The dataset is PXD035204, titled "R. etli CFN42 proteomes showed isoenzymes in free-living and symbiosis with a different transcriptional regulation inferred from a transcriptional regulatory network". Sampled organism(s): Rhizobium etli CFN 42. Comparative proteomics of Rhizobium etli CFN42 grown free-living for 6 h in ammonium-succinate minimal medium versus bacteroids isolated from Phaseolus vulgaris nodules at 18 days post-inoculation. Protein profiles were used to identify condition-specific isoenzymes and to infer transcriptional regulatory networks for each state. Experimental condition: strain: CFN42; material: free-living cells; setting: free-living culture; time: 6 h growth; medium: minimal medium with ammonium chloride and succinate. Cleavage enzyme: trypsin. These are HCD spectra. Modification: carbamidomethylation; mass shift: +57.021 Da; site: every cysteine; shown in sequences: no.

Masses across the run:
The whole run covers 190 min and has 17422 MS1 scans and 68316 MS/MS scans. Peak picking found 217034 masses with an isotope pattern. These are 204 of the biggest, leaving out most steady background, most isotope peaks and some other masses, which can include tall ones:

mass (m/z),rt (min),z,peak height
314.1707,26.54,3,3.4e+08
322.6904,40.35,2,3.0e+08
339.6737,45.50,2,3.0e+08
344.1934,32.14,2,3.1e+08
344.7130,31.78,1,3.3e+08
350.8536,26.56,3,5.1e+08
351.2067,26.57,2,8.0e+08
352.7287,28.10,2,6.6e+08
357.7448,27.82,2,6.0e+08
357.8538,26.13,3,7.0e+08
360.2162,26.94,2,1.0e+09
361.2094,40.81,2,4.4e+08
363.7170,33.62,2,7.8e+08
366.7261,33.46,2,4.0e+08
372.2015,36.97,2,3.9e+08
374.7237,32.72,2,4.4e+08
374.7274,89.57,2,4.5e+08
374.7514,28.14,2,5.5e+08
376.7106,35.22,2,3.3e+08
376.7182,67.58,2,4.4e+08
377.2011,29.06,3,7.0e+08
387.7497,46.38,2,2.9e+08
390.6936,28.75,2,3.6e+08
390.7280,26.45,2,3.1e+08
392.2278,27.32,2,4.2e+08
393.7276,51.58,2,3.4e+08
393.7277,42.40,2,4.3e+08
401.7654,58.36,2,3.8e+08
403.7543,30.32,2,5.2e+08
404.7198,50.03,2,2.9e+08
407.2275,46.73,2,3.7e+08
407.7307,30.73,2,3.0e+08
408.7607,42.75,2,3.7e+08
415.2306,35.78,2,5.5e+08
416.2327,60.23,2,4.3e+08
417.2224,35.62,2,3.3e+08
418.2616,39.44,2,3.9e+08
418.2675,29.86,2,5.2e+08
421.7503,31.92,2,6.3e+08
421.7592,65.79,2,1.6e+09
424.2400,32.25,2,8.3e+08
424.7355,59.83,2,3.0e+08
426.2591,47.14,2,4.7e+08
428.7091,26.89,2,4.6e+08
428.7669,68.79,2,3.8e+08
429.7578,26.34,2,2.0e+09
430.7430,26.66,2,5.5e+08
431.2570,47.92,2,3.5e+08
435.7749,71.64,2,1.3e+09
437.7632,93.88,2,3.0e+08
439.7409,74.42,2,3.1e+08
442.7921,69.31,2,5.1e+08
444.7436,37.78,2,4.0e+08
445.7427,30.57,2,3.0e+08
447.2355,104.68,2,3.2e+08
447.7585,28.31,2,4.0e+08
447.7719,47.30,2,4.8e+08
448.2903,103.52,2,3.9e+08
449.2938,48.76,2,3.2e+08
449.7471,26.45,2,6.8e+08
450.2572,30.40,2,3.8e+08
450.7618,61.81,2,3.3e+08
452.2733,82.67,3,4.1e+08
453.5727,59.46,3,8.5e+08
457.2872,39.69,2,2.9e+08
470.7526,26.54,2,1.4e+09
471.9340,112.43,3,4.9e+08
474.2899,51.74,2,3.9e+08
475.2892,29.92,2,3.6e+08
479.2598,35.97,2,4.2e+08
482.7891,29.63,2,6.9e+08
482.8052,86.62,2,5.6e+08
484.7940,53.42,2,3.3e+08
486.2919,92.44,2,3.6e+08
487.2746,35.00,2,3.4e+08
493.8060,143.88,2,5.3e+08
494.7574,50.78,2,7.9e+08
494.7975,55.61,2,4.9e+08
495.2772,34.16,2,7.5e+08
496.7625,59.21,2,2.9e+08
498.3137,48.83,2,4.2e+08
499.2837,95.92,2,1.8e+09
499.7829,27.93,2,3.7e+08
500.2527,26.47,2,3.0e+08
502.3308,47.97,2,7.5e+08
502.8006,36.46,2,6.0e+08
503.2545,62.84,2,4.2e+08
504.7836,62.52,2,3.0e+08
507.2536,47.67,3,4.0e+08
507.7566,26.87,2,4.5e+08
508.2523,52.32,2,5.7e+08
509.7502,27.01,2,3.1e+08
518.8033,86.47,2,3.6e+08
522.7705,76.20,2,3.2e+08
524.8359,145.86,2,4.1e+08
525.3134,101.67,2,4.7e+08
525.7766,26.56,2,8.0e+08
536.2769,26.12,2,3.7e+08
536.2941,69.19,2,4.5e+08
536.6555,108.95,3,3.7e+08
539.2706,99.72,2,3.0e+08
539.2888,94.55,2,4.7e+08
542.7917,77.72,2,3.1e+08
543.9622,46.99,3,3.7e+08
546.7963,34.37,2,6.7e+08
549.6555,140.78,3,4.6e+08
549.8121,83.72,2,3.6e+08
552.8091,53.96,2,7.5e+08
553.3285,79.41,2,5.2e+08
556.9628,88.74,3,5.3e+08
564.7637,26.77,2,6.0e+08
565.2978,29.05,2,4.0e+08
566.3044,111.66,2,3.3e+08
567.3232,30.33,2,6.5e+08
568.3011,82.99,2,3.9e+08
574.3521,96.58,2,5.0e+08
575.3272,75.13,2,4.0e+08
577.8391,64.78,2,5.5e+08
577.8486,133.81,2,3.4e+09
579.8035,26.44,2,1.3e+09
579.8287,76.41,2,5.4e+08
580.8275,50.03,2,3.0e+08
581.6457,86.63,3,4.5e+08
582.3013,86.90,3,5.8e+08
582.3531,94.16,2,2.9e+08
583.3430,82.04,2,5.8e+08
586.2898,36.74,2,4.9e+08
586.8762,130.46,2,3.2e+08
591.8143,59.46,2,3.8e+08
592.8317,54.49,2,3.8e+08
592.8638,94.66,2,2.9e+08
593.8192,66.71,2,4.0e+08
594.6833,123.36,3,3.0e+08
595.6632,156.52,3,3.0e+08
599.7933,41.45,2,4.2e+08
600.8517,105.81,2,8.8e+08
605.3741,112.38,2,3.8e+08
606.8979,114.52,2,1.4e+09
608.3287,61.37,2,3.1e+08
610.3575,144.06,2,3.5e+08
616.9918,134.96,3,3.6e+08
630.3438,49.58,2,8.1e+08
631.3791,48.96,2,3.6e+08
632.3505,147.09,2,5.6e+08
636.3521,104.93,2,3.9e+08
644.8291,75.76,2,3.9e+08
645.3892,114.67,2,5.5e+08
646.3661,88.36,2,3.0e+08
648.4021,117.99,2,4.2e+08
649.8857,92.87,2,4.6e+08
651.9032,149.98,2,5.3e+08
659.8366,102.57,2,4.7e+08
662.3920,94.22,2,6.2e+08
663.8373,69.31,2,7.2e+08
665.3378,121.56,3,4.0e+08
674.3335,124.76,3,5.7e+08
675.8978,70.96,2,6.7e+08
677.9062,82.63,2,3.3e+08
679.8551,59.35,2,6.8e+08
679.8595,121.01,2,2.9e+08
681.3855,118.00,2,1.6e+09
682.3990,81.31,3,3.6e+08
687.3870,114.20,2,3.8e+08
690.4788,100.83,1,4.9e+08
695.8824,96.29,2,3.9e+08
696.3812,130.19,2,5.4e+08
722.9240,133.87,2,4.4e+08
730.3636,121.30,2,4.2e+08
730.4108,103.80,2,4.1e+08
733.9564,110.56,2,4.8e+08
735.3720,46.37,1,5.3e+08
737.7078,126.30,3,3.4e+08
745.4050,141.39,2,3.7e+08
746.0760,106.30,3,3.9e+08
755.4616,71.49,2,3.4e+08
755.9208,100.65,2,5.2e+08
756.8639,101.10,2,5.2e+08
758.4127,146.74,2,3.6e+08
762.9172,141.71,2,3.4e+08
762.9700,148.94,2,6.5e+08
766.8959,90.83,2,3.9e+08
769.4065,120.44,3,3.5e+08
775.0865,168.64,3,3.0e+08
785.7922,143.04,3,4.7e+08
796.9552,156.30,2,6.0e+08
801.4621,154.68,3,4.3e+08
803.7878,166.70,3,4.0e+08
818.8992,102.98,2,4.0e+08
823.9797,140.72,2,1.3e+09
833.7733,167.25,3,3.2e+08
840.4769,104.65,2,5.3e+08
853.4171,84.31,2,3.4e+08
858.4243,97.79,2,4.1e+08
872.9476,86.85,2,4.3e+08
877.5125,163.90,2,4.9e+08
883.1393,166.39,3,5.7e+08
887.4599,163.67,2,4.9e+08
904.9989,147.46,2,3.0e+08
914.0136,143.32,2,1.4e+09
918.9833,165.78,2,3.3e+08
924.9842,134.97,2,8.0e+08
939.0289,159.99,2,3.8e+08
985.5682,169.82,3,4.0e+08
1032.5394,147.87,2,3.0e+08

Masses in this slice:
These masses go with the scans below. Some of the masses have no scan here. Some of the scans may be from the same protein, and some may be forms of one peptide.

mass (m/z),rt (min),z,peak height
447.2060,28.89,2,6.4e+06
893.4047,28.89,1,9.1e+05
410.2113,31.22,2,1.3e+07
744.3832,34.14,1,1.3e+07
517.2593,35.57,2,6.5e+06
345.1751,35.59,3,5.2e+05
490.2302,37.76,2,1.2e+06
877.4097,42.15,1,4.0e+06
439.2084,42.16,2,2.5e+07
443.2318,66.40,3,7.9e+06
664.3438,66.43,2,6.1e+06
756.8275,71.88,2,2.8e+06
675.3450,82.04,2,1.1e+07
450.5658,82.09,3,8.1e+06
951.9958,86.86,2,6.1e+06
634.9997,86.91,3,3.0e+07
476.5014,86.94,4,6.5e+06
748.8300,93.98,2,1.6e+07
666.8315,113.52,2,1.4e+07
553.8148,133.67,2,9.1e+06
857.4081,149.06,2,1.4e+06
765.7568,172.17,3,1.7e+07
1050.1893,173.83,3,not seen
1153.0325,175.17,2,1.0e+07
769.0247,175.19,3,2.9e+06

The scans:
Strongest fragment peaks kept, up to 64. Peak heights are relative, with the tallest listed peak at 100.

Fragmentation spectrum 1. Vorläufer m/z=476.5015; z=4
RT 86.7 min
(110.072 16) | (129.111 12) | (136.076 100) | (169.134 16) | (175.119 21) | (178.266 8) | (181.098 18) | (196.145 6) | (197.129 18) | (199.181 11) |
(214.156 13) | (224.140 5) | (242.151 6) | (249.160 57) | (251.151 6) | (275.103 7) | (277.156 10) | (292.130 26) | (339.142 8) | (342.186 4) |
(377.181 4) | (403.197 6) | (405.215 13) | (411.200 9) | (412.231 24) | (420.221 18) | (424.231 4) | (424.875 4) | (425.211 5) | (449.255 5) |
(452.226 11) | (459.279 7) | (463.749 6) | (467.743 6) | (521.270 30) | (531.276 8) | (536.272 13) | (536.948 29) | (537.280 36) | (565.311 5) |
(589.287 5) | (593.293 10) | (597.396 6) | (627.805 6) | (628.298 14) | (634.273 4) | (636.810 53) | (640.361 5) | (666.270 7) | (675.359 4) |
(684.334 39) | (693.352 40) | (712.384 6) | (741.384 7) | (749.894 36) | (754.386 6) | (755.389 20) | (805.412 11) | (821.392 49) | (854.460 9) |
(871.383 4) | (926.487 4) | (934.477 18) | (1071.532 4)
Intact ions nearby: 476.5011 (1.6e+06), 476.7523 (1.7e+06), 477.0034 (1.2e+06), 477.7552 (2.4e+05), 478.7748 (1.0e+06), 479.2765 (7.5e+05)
Explained peaks:
* 175.119 = y1
* 420.221 = y4
* 521.270 = y5
* 684.334 = y6
* 821.392 = y7
* 411.200 = y7++
* 934.477 = y8
* 467.743 = y8++
* 1071.532 = y9
* 536.272 = y9++
* 593.293 = y10++
* 636.810 = y11++
* 424.875 = y11+++
* 693.352 = y12++
* 749.894 = y13++
* 277.156 = b2
* 405.215 = b3
* 403.197 = y4-NH3
* 627.805 = y11-H2O++
* 628.298 = y11-NH3++
* 741.384 = y13-NH3++
* 805.412 = b14-H2O++
* 249.160 = a2
* 214.156 = QL-CO internal
* 242.151 = QL internal
* 251.151 = HL internal
* 292.130 = YQ internal
* 339.142 = SNH internal
* 452.226 = ISNH internal
* 110.072 = imm H
* 136.076 = imm Y
* 425.211 = y11+++ iso1
Match: LYQLISNHLHYTGSTR
Reliability: firm, 99%

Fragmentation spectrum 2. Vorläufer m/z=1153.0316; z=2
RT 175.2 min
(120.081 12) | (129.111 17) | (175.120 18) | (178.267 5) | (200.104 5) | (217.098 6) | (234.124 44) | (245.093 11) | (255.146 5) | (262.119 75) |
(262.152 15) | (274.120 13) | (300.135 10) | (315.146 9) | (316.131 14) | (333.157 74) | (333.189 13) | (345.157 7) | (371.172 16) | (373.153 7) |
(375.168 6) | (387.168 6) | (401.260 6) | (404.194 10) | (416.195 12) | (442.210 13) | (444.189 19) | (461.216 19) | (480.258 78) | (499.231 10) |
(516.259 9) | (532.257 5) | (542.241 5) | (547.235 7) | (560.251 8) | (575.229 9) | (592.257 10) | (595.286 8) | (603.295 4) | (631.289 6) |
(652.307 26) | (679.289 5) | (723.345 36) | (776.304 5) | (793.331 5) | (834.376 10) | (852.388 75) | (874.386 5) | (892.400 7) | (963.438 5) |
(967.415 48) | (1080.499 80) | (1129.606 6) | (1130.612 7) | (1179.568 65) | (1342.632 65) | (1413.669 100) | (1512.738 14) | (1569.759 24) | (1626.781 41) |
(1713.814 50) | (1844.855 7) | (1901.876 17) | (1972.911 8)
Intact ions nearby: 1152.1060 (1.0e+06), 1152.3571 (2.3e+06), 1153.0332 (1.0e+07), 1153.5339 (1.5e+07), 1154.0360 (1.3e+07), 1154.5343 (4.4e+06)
Explained peaks:
* 175.120 = y1
* 262.152 = y2
* 333.189 = y3
* 480.258 = y4
* 595.286 = y5
* 652.307 = y6
* 723.345 = y7
* 852.388 = y8
* 967.415 = y9
* 1080.499 = y10
* 1179.568 = y11
* 1342.632 = y12
* 1413.669 = y13
* 1512.738 = y14
* 1569.759 = y15
* 1626.781 = y16
* 1713.814 = y17
* 1844.855 = y18
* 1901.876 = y19
* 262.119 = b2
* 333.157 = b3
* 404.194 = b4
* 461.216 = b5
* 592.257 = b6
* 679.289 = b7
* 793.331 = b9
* 892.400 = b10
* 963.438 = b11
* 834.376 = y8-H2O
* 245.093 = b2-NH3
* 315.146 = b3-H2O
* 316.131 = b3-NH3
* 387.168 = b4-NH3
* 444.189 = b5-NH3
* 575.229 = b6-NH3
* 776.304 = b9-NH3
* 874.386 = b10-H2O
* 234.124 = a2
* 200.104 = AAG internal
* 120.081 = imm F
Match: NFAAGMSGGVAYVLDEAGDFASR
Reliability: firm, 99%

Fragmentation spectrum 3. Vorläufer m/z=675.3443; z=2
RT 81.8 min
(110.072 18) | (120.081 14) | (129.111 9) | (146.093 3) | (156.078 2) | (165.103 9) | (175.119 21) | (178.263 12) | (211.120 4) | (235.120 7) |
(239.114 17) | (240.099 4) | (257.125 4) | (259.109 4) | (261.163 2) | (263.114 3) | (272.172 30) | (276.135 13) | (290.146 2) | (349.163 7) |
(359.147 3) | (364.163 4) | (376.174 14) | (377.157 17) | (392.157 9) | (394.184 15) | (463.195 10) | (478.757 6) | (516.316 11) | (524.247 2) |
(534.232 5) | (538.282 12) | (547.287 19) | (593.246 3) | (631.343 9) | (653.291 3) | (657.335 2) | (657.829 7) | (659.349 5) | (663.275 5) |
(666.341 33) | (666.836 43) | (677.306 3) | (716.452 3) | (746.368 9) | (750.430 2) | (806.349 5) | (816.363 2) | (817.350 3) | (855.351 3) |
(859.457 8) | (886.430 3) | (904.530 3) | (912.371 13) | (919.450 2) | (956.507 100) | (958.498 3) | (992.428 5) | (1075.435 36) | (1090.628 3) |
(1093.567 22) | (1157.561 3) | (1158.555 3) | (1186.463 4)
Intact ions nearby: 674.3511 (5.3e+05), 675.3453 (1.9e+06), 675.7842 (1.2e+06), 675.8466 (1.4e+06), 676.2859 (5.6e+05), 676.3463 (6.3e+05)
Explained peaks:
* 175.119 = y1
* 290.146 = y2
* 516.316 = y4
* 631.343 = y5
* 746.368 = y6
* 859.457 = y7
* 956.507 = y8
* 478.757 = y8++
* 1093.567 = y9
* 547.287 = y9++
* 257.125 = b2
* 394.184 = b3
* 538.282 = y9-H2O++
* 239.114 = b2-H2O
* 240.099 = b2-NH3
* 376.174 = b3-H2O
* 377.157 = b3-NH3
* 816.363 = b7-H2O
* 817.350 = b7-NH3
* 1157.561 = b10-H2O
* 1158.555 = b10-NH3
* 666.341 = p-H2O++
* 666.836 = p-NH3++
* 235.120 = HP internal
* 110.072 = imm H
Match: QQHPIDDILDR
Reliability: firm, 99%

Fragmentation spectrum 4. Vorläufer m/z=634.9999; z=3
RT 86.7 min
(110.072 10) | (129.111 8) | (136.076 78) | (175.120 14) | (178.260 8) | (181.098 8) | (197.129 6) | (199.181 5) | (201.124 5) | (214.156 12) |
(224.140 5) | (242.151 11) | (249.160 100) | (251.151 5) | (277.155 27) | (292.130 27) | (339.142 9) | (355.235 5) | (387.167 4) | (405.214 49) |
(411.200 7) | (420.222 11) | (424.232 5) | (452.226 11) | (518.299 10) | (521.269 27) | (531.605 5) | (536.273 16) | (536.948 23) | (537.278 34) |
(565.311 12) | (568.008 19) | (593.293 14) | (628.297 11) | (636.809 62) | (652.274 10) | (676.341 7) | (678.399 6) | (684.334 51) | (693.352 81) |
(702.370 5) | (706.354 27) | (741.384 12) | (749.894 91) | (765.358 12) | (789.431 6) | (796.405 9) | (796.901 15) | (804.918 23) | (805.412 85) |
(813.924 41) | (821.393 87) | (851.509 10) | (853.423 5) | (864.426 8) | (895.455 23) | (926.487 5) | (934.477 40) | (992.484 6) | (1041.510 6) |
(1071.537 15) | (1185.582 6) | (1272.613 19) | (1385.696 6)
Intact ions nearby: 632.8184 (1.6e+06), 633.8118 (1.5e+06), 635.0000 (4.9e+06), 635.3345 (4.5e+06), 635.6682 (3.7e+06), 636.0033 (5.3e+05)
Same neutral mass as scan 1, in a different charge state and at about the same time. Shared peaks include scan 1's y7++, y8, y9, y9++, y10++, y11++, y12++ and y13++.
Explained peaks:
* 175.120 = y1
* 420.222 = y4
* 521.269 = y5
* 684.334 = y6
* 821.393 = y7
* 411.200 = y7++
* 934.477 = y8
* 1071.537 = y9
* 536.273 = y9++
* 1185.582 = y10
* 593.293 = y10++
* 1272.613 = y11
* 636.809 = y11++
* 1385.696 = y12
* 693.352 = y12++
* 749.894 = y13++
* 813.924 = y14++
* 895.455 = y15++
* 277.155 = b2
* 405.214 = b3
* 518.299 = b4
* 628.297 = y11-NH3++
* 741.384 = y13-NH3++
* 804.918 = y14-H2O++
* 805.412 = b14-H2O++
* 249.160 = a2
* 201.124 = IS internal
* 214.156 = QL-CO internal
* 242.151 = QL internal
* 251.151 = HL internal
* 292.130 = YQ internal
* 339.142 = SNH internal
* 355.235 = QLI internal
* 452.226 = ISNH internal
* 110.072 = imm H
* 136.076 = imm Y
Match: LYQLISNHLHYTGSTR
Reliability: firm, 99%

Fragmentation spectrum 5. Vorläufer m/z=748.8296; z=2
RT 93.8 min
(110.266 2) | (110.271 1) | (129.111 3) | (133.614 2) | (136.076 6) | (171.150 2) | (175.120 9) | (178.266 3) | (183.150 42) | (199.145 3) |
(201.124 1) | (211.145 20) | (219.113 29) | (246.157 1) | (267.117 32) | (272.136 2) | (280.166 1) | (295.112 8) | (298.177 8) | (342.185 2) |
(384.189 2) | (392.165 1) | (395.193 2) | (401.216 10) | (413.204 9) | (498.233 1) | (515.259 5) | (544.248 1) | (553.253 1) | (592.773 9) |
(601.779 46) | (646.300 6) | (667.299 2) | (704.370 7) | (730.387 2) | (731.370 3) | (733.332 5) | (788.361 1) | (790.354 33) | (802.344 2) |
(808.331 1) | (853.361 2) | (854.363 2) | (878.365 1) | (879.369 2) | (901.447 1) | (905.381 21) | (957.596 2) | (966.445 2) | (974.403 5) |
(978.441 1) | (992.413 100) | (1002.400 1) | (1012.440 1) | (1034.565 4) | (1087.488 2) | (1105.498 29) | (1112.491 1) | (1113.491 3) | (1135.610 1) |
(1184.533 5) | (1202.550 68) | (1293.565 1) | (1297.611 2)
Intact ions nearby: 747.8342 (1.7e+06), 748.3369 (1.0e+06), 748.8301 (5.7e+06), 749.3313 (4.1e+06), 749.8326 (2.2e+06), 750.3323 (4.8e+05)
Explained peaks:
* 175.120 = y1
* 401.216 = y3
* 515.259 = y4
* 646.300 = y5
* 733.332 = y6
* 790.354 = y7
* 905.381 = y8
* 992.413 = y9
* 1105.498 = y10
* 553.253 = y10++
* 1202.550 = y11
* 601.779 = y11++
* 667.299 = y12++
* 295.112 = b2
* 392.165 = b3
* 384.189 = y3-NH3
* 498.233 = y4-NH3
* 974.403 = y9-H2O
* 1087.488 = y10-H2O
* 544.248 = y10-H2O++
* 1184.533 = y11-H2O
* 592.773 = y11-H2O++
* 267.117 = a2
* 183.150 = PL-CO internal
* 201.124 = LS internal
* 211.145 = PL internal
* 280.166 = PLS-H2O internal
* 298.177 = PLS internal
* 342.185 = MPL internal
* 413.204 = PLSD internal
* 136.076 = imm Y
Match: YMPLSDGSMNPER
Reliability: firm, 99%

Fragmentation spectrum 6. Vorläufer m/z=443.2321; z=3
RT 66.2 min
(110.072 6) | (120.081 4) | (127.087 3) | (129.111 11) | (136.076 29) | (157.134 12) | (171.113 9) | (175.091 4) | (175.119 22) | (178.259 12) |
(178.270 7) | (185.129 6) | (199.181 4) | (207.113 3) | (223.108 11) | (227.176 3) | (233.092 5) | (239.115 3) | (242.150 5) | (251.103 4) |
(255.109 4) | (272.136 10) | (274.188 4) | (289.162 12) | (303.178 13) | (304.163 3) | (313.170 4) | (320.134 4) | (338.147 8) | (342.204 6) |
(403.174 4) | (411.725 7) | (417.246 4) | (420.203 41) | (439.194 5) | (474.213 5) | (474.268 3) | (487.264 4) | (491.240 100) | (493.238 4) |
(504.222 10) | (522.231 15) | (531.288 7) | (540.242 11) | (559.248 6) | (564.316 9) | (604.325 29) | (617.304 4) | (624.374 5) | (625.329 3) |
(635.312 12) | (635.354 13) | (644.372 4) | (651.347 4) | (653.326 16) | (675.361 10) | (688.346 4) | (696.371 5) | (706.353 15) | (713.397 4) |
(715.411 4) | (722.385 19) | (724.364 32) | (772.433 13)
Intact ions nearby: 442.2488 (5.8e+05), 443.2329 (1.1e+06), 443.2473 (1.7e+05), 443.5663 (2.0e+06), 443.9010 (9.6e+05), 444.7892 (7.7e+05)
Explained peaks:
* 175.119 = y1
* 289.162 = y2
* 420.203 = y3
* 491.240 = y4
* 604.325 = y5
* 675.361 = y6
* 338.147 = b3
* 439.194 = b4
* 540.242 = b5
* 653.326 = b6
* 724.364 = b7
* 272.136 = y2-NH3
* 403.174 = y3-NH3
* 474.213 = y4-NH3
* 487.264 = y9-NH3++
* 320.134 = b3-H2O
* 522.231 = b5-H2O
* 635.312 = b6-H2O
* 706.353 = b7-H2O
* 625.329 = a6
* 696.371 = a7
* 157.134 = LA-CO internal
* 185.129 = LA internal
* 239.115 = HT internal
* 110.072 = imm H
Match: EAHTTLAIAMNR
Reliability: firm, 99%

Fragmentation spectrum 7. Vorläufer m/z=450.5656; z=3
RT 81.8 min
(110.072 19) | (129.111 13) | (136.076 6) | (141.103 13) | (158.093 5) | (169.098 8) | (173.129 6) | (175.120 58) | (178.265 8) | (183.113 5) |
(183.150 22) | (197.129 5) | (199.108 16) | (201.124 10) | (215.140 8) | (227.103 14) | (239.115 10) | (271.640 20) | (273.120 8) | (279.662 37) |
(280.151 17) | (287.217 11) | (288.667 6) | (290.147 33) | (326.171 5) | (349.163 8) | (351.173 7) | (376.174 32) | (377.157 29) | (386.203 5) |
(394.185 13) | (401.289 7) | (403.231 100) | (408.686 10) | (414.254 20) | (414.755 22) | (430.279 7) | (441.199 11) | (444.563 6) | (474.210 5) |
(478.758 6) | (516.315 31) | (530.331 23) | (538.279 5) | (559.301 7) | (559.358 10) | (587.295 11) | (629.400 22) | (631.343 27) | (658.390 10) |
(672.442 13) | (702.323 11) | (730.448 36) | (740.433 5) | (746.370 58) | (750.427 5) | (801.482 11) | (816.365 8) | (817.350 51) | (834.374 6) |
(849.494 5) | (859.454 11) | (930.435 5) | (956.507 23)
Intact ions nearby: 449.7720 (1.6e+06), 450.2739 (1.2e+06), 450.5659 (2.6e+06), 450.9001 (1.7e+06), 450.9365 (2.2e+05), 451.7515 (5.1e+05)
Same neutral mass as scan 3, in a different charge state and at about the same time. The peaks in common include scan 3's y1, y2, y4, y5, y6, y7, y8 and y8++.
Explained peaks:
* 175.120 = y1
* 290.147 = y2
* 403.231 = y3
* 516.315 = y4
* 631.343 = y5
* 746.370 = y6
* 859.454 = y7
* 956.507 = y8
* 478.758 = y8++
* 394.185 = b3
* 834.374 = b7
* 158.093 = y1-NH3
* 273.120 = y2-NH3
* 386.203 = y3-NH3
* 538.279 = y9-H2O++
* 239.115 = b2-H2O
* 376.174 = b3-H2O
* 377.157 = b3-NH3
* 474.210 = b4-NH3
* 587.295 = b5-NH3
* 702.323 = b6-NH3
* 351.173 = b6-H2O++
* 816.365 = b7-H2O
* 817.350 = b7-NH3
* 408.686 = b7-H2O++
* 930.435 = b8-NH3
* 444.563 = p-H2O+++
* 326.171 = PID internal
* 441.199 = PIDD internal
* 110.072 = imm H
Match: QQHPIDDILDR
Reliability: firm, 99%
Another precursor seems to contribute: APTVEILR (2+, m/z 449.77): b2 169.098, y3 401.289, y4 530.331, y5 629.400, y6 730.448

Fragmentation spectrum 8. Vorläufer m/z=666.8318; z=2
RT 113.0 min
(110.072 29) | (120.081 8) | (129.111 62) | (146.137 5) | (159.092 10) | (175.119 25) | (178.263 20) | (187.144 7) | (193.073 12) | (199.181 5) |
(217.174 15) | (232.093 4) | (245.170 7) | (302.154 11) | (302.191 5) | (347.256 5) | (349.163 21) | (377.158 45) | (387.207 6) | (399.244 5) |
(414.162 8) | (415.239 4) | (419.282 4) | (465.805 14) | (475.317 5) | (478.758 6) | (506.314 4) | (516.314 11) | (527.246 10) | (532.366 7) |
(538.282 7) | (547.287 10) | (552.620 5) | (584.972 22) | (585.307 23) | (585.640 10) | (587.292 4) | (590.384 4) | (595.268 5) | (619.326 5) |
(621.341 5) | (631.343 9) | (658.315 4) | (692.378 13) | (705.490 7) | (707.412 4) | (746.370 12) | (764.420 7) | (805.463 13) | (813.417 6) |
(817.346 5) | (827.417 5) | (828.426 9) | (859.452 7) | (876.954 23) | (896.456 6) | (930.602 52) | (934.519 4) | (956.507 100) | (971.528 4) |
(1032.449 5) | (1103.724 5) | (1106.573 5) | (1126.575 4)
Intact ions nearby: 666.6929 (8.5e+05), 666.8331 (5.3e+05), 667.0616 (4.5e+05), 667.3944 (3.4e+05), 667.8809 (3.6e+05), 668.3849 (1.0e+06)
Relative to scan 3, the neutral mass is about 17.02 Da lighter. Shared peaks include that scan's y1, y4, y5, y6, y7, y8, y8++ and y9++. Moved by the same mass: scan 3's b3 to 377.158.
Explained peaks:
* 175.119 = y1
* 516.314 = y4
* 631.343 = y5
* 746.370 = y6
* 859.452 = y7
* 956.507 = y8
* 478.758 = y8++
* 547.287 = y9++
* 377.158 = b3
* 587.292 = b5
* 817.346 = b7
* 538.282 = y9-H2O++
* 349.163 = a3
* 658.315 = p-NH3++
* 110.072 = imm H
Match: [Gln->pyro-Glu]-QQHPIDDILDR
Reliability: firm, 99%

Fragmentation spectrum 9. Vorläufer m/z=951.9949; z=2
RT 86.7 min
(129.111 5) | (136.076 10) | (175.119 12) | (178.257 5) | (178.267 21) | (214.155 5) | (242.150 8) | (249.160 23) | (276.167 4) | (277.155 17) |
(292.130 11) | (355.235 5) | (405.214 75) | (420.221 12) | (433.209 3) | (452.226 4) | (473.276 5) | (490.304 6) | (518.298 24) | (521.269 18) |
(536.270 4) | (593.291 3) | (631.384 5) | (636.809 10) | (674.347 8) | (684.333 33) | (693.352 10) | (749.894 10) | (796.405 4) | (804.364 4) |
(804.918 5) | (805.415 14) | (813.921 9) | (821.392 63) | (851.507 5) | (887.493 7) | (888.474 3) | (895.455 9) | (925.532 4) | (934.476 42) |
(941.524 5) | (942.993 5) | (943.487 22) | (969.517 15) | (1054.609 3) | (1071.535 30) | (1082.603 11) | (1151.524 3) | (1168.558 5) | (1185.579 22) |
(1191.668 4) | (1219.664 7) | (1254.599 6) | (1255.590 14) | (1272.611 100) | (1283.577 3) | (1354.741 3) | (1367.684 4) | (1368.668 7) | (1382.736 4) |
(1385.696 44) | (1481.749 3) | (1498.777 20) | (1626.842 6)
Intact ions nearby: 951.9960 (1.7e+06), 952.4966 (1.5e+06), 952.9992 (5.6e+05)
The same neutral mass as scan 1, in a different charge state and at about the same time. Recurring here: scan 1's y7, y8, y9, y9++, y10++, y11++, y12++ and y13++.
Explained peaks:
* 175.119 = y1
* 276.167 = y2
* 420.221 = y4
* 521.269 = y5
* 684.333 = y6
* 821.392 = y7
* 934.476 = y8
* 1071.535 = y9
* 536.270 = y9++
* 1185.579 = y10
* 593.291 = y10++
* 1272.611 = y11
* 636.809 = y11++
* 1385.696 = y12
* 693.352 = y12++
* 1498.777 = y13
* 749.894 = y13++
* 1626.842 = y14
* 813.921 = y14++
* 895.455 = y15++
* 277.155 = b2
* 405.214 = b3
* 518.298 = b4
* 631.384 = b5
* 969.517 = b8
* 1082.603 = b9
* 1219.664 = b10
* 1382.736 = b11
* 804.364 = y7-NH3
* 1168.558 = y10-NH3
* 1254.599 = y11-H2O
* 1255.590 = y11-NH3
* 1367.684 = y12-H2O
* 1368.668 = y12-NH3
* 1481.749 = y13-NH3
* 804.918 = y14-H2O++
* 805.415 = b14-H2O++
* 249.160 = a2
* 490.304 = a4
* 941.524 = a8
* 1054.609 = a9
* 1191.668 = a10
* 942.993 = p-H2O++
* 943.487 = p-NH3++
* 214.155 = QL-CO internal
* 242.150 = QL internal
* 292.130 = YQ internal
* 355.235 = QLI internal
* 452.226 = ISNH internal
* 136.076 = imm Y
Match: LYQLISNHLHYTGSTR
Reliability: firm, 99%

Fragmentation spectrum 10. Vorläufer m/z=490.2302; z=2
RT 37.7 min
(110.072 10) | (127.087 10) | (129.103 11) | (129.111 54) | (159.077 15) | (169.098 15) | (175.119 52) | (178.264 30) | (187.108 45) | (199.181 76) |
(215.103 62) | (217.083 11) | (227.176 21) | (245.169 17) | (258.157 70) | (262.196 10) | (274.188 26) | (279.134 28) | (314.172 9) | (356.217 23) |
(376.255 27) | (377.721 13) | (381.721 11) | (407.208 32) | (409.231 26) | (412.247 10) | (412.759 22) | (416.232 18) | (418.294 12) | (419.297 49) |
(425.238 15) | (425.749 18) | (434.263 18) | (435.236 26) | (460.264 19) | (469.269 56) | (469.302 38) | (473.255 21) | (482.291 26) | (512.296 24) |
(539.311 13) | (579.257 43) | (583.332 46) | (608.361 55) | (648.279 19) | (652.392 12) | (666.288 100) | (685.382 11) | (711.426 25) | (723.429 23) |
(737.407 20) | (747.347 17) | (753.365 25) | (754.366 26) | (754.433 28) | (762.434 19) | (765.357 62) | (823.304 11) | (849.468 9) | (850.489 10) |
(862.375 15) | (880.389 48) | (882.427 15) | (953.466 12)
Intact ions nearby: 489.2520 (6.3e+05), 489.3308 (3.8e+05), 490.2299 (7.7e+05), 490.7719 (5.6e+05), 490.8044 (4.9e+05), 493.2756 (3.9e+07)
Explained peaks:
* 175.119 = y1
* 407.208 = y3
* 579.257 = y5
* 666.288 = y6
* 765.357 = y7
* 880.389 = y8
* 215.103 = b2
* 314.172 = b3
* 258.157 = y2-H2O
* 648.279 = y6-H2O
* 747.347 = y7-H2O
* 862.375 = y8-H2O
* 187.108 = a2
Match: VDVSGDMTR
Reliability: firm, 99%

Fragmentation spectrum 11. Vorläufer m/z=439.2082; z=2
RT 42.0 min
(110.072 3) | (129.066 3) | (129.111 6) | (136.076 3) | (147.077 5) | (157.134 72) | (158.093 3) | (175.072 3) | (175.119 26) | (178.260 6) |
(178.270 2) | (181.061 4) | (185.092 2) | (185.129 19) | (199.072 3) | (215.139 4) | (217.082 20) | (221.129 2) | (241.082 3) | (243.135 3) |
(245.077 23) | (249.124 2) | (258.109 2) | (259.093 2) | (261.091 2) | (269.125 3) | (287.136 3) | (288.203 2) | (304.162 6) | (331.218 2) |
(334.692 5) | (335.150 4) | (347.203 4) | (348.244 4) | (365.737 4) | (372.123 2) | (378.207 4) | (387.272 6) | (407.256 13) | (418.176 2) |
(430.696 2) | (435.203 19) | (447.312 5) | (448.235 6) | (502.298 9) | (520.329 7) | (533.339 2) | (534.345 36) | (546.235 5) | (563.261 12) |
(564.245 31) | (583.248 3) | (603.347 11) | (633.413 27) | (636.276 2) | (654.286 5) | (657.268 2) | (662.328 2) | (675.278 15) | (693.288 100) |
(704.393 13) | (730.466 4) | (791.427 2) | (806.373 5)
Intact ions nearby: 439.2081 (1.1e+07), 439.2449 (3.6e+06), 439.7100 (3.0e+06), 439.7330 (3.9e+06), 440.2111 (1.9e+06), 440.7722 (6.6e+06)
Explained peaks:
* 175.119 = y1
* 304.162 = y2
* 435.203 = y3
* 564.245 = y4
* 693.288 = y5
* 806.373 = y6
* 185.129 = b2
* 158.093 = y1-NH3
* 287.136 = y2-NH3
* 418.176 = y3-NH3
* 546.235 = y4-H2O
* 675.278 = y5-H2O
* 157.134 = a2
* 430.696 = p-NH3++
* 215.139 = LE-CO internal
* 241.082 = EE-H2O internal
* 243.135 = LE internal
* 259.093 = EE internal
* 261.091 = EM internal
Match: ALEEMER
Reliability: firm, 99%

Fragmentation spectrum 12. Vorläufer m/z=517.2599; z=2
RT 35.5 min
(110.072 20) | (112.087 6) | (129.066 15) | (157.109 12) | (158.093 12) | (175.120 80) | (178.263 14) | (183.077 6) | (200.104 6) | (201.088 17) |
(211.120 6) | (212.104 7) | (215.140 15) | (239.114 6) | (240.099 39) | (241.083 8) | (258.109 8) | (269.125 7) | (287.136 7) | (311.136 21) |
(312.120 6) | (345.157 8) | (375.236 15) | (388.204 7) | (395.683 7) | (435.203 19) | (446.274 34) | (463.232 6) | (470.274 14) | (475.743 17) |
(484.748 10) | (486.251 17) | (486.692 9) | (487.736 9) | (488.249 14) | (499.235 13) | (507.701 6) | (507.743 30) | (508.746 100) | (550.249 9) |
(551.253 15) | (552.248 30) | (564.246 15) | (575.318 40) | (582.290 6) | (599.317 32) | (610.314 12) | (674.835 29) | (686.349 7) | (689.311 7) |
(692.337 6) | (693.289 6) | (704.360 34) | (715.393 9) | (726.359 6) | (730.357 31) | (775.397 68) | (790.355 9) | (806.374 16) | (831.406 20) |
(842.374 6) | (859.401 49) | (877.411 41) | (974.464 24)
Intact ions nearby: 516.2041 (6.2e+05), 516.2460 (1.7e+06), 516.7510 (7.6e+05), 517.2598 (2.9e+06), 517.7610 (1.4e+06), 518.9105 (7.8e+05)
Against scan 11, this peptide measures about 156.10 Da heavier. Recurring here: scan 11's y1, y3, y4, y5 and y6.
Explained peaks:
* 175.120 = y1
* 435.203 = y3
* 564.246 = y4
* 693.289 = y5
* 806.374 = y6
* 877.411 = y7
* 470.274 = b4
* 599.317 = b5
* 730.357 = b6
* 859.401 = b7
* 157.109 = y1-H2O
* 158.093 = y1-NH3
* 287.136 = y2-NH3
* 211.120 = b2-NH3
* 582.290 = b5-NH3
* 842.374 = b7-NH3
* 831.406 = a7
* 508.746 = p-NH3++
* 112.087 = imm R-NH3
Match: RALEEMER
Reliability: firm, 99%

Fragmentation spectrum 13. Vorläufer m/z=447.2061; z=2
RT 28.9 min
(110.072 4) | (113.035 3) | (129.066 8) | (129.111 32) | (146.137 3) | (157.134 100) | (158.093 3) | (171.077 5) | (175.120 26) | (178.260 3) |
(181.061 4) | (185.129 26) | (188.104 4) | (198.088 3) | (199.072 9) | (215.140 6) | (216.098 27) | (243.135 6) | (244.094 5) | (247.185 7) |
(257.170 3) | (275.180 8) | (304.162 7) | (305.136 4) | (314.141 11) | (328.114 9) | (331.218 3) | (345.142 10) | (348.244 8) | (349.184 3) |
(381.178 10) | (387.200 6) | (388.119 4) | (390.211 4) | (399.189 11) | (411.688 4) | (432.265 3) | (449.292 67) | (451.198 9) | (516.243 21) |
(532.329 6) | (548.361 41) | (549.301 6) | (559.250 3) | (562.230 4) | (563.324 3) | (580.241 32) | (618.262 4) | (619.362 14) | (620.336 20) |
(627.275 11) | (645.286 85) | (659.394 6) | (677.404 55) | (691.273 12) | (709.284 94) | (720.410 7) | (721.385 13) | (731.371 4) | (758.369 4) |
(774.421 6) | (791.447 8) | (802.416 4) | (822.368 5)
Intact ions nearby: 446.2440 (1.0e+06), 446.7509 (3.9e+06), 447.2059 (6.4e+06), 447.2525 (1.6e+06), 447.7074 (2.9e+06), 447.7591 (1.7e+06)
Relative to scan 11, the neutral mass is about 16.00 Da heavier. Shared peaks include that scan's b2, y1 and y2. Shifted by that mass: that scan's y3 to 451.198, y4 to 580.241, y5 to 709.284, y6 to 822.368.
Explained peaks:
* 175.120 = y1
* 304.162 = y2
* 451.198 = y3
* 580.241 = y4
* 709.284 = y5
* 822.368 = y6
* 411.688 = y6++
* 185.129 = b2
* 158.093 = y1-NH3
* 387.200 = y3-CH4SO
* 516.243 = y4-CH4SO
* 562.230 = y4-H2O
* 645.286 = y5-CH4SO
* 691.273 = y5-H2O
* 758.369 = y6-CH4SO
* 157.134 = a2
Match: ALEEM[Oxidation]ER
Reliability: firm, 99%

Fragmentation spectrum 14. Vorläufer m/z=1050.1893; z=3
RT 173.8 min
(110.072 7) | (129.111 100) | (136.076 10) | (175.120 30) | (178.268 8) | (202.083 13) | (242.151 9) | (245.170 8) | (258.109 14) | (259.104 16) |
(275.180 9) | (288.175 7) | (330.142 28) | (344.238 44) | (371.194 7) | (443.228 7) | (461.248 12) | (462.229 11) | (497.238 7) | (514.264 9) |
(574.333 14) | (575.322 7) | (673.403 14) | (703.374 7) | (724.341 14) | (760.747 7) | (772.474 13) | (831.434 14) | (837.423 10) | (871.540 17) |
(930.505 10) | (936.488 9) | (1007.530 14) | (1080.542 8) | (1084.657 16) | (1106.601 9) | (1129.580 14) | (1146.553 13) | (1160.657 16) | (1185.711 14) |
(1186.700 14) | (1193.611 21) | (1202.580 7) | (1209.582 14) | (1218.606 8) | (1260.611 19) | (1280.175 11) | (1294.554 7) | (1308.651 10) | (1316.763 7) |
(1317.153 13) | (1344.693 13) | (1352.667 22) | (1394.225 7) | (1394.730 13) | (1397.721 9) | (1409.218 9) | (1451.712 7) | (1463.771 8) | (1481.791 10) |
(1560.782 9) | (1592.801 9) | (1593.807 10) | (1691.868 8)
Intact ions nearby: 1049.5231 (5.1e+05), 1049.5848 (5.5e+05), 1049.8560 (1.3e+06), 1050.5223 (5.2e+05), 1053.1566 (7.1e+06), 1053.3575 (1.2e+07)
Explained peaks:
* 175.120 = y1
* 461.248 = y5
* 574.333 = y6
* 673.403 = y7
* 772.474 = y8
* 871.540 = y9
* 1084.657 = y12
* 202.083 = b2
* 259.104 = b3
* 330.142 = b4
* 443.228 = b5
* 514.264 = b6
* 497.238 = b6-NH3
* 242.151 = GAI internal
* 110.072 = imm H
* 136.076 = imm Y
Match: NSGAIAIVEGVGDHGCEYMTGGVVVVLGATGR as its M+3 isotope
Reliability: good, 90%

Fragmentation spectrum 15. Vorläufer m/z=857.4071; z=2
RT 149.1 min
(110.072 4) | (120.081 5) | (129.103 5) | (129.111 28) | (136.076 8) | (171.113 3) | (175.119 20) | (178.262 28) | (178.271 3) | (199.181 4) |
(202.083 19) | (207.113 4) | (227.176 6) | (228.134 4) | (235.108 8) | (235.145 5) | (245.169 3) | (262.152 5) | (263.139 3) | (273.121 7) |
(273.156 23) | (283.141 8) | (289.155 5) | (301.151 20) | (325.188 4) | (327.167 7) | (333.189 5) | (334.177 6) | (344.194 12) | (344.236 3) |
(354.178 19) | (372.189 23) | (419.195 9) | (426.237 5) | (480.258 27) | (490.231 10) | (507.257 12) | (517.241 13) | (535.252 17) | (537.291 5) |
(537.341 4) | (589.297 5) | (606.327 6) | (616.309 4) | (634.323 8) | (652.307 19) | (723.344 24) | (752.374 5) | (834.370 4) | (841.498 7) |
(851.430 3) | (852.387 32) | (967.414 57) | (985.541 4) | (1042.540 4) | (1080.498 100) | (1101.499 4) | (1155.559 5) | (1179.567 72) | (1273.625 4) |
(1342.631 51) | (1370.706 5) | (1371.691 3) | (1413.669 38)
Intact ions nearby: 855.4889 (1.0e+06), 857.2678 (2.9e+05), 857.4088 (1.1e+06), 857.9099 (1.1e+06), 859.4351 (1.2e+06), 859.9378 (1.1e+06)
Relative to scan 2, the neutral mass is about 591.25 Da lighter. The peaks in common include that scan's y6, y7, y8, y9, y10, y11, y12 and y13. Shifted by that mass: that scan's b9 to 202.083 (b3 here), b10 to 301.151 (b4 here), b11 to 372.189 (b5 here).
Explained peaks:
* 175.119 = y1
* 262.152 = y2
* 333.189 = y3
* 480.258 = y4
* 652.307 = y6
* 723.344 = y7
* 852.387 = y8
* 967.414 = y9
* 1080.498 = y10
* 1179.567 = y11
* 1342.631 = y12
* 1413.669 = y13
* 202.083 = b3
* 301.151 = b4
* 372.189 = b5
* 535.252 = b6
* 634.323 = b7
* 834.370 = y8-H2O
* 283.141 = b4-H2O
* 354.178 = b5-H2O
* 517.241 = b6-H2O
* 616.309 = b7-H2O
* 273.156 = a4
* 344.194 = a5
* 507.257 = a6
* 606.327 = a7
* 171.113 = VA internal
* 207.113 = AY-CO internal
* 228.134 = GVA internal
* 235.108 = AY internal
* 235.145 = YV-CO internal
* 263.139 = YV internal
* 334.177 = VAY internal
* 120.081 = imm F
* 136.076 = imm Y
Match: SGGVAYVLDEAGDFASR
Reliability: firm, 99%

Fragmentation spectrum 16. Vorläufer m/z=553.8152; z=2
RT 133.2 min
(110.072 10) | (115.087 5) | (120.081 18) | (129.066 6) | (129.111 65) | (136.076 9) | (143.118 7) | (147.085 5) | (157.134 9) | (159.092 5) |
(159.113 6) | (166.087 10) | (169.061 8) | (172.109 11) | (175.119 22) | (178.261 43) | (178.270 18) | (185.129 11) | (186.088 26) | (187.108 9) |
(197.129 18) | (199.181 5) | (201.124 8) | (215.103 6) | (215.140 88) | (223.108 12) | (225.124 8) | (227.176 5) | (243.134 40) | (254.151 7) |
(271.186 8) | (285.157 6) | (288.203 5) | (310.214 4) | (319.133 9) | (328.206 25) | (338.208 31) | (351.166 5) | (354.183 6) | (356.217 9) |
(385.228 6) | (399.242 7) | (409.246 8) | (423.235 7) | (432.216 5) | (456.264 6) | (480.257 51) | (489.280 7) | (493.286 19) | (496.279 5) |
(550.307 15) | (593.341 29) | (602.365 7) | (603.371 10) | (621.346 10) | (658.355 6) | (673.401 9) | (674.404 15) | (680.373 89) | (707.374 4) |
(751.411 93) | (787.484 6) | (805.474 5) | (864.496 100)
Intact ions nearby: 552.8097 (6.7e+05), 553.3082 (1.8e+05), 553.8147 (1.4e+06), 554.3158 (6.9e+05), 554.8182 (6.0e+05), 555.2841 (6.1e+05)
Explained peaks:
* 175.119 = y1
* 423.235 = y3
* 480.257 = y4
* 593.341 = y5
* 680.373 = y6
* 751.411 = y7
* 864.496 = y8
* 243.134 = b2
* 356.217 = b3
* 225.124 = b2-H2O
* 338.208 = b3-H2O
* 409.246 = b4-H2O
* 496.279 = b5-H2O
* 215.140 = a2
* 157.134 = LA-CO internal
* 185.129 = LA internal
* 199.181 = IL-CO internal
* 201.124 = SL internal
* 227.176 = IL internal
* 120.081 = imm F
Match: EILASLGFTR
Reliability: firm, 99%

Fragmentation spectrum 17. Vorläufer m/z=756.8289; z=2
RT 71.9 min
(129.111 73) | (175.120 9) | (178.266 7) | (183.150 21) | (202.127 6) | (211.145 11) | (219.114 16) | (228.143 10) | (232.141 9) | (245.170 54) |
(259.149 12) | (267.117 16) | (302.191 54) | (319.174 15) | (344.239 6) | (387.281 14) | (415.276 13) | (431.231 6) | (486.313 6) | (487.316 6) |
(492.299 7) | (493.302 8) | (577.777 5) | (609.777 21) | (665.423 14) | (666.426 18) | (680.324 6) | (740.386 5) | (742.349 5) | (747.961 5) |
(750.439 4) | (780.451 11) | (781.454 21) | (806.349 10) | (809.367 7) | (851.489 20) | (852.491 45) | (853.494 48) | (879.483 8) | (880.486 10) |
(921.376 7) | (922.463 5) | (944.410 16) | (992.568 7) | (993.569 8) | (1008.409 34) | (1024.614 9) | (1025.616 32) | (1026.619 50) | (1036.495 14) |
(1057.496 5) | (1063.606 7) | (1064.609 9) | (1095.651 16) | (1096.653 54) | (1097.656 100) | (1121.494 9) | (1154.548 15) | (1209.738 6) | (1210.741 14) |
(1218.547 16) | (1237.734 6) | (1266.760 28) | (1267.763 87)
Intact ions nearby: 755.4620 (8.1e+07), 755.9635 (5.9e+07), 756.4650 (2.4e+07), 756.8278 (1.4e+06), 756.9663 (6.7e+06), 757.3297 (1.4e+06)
Compared with scan 5, the neutral mass is about 16.00 Da heavier. Shared peaks include that scan's y1. Shifted by that mass: that scan's y7 to 806.349, y8 to 921.376, y9 to 1008.409, y10 to 1121.494, y11 to 1218.547.
Explained peaks:
* 175.120 = y1
* 806.349 = y7
* 921.376 = y8
* 1008.409 = y9
* 1121.494 = y10
* 1218.547 = y11
* 609.777 = y11++
* 742.349 = y7-CH4SO
* 944.410 = y9-CH4SO
* 1057.496 = y10-CH4SO
* 1154.548 = y11-CH4SO
* 577.777 = y11-CH4SO++
* 267.117 = a2
Match: YMPLSDGSM[Oxidation]NPER
Reliability: good, 90%

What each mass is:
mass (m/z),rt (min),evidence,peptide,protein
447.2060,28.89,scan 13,ALEEM[Oxidation]ER,gltB
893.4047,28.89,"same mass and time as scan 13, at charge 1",ALEEM[Oxidation]ER,gltB
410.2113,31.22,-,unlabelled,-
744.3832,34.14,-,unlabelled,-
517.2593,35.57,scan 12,RALEEMER,gltB
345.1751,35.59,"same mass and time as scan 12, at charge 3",RALEEMER,gltB
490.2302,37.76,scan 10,VDVSGDMTR,gltB
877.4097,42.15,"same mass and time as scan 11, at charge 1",ALEEMER,gltB
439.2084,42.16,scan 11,ALEEMER,gltB
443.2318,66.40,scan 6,EAHTTLAIAMNR,gltB
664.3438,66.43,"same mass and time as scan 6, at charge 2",EAHTTLAIAMNR,gltB
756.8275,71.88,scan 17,YMPLSDGSM[Oxidation]NPER,gltB
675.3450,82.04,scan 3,QQHPIDDILDR,gltB
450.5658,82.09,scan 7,QQHPIDDILDR,gltB
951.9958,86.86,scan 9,LYQLISNHLHYTGSTR,gltB
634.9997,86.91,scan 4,LYQLISNHLHYTGSTR,gltB
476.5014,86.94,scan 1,LYQLISNHLHYTGSTR,gltB
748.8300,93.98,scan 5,YMPLSDGSMNPER,gltB
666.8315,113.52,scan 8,[Gln->pyro-Glu]-QQHPIDDILDR,gltB
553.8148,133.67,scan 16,EILASLGFTR,gltB
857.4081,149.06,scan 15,SGGVAYVLDEAGDFASR,gltB
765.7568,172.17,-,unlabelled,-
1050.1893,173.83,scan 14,NSGAIAIVEGVGDHGCEYMTGGVVVVLGATGR as its M+3 isotope,gltB
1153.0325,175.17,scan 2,NFAAGMSGGVAYVLDEAGDFASR,gltB
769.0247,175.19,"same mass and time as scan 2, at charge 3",NFAAGMSGGVAYVLDEAGDFASR,gltB

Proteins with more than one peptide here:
- Scans 1, 2, 3, 4, 5, 6, 7, 8, 9, 10, 11, 12, 13, 14, 15, 16 and 17: 11 peptides of Glutamate synthase [NADPH] large chain (gltB, Q2K4B4). These scans cover residues 929-940, 957-969, 1213-1222, 1269-1279, 1416-1470, 1504-1512, 1518-1533 and 1558-1565 of its 1573 residues.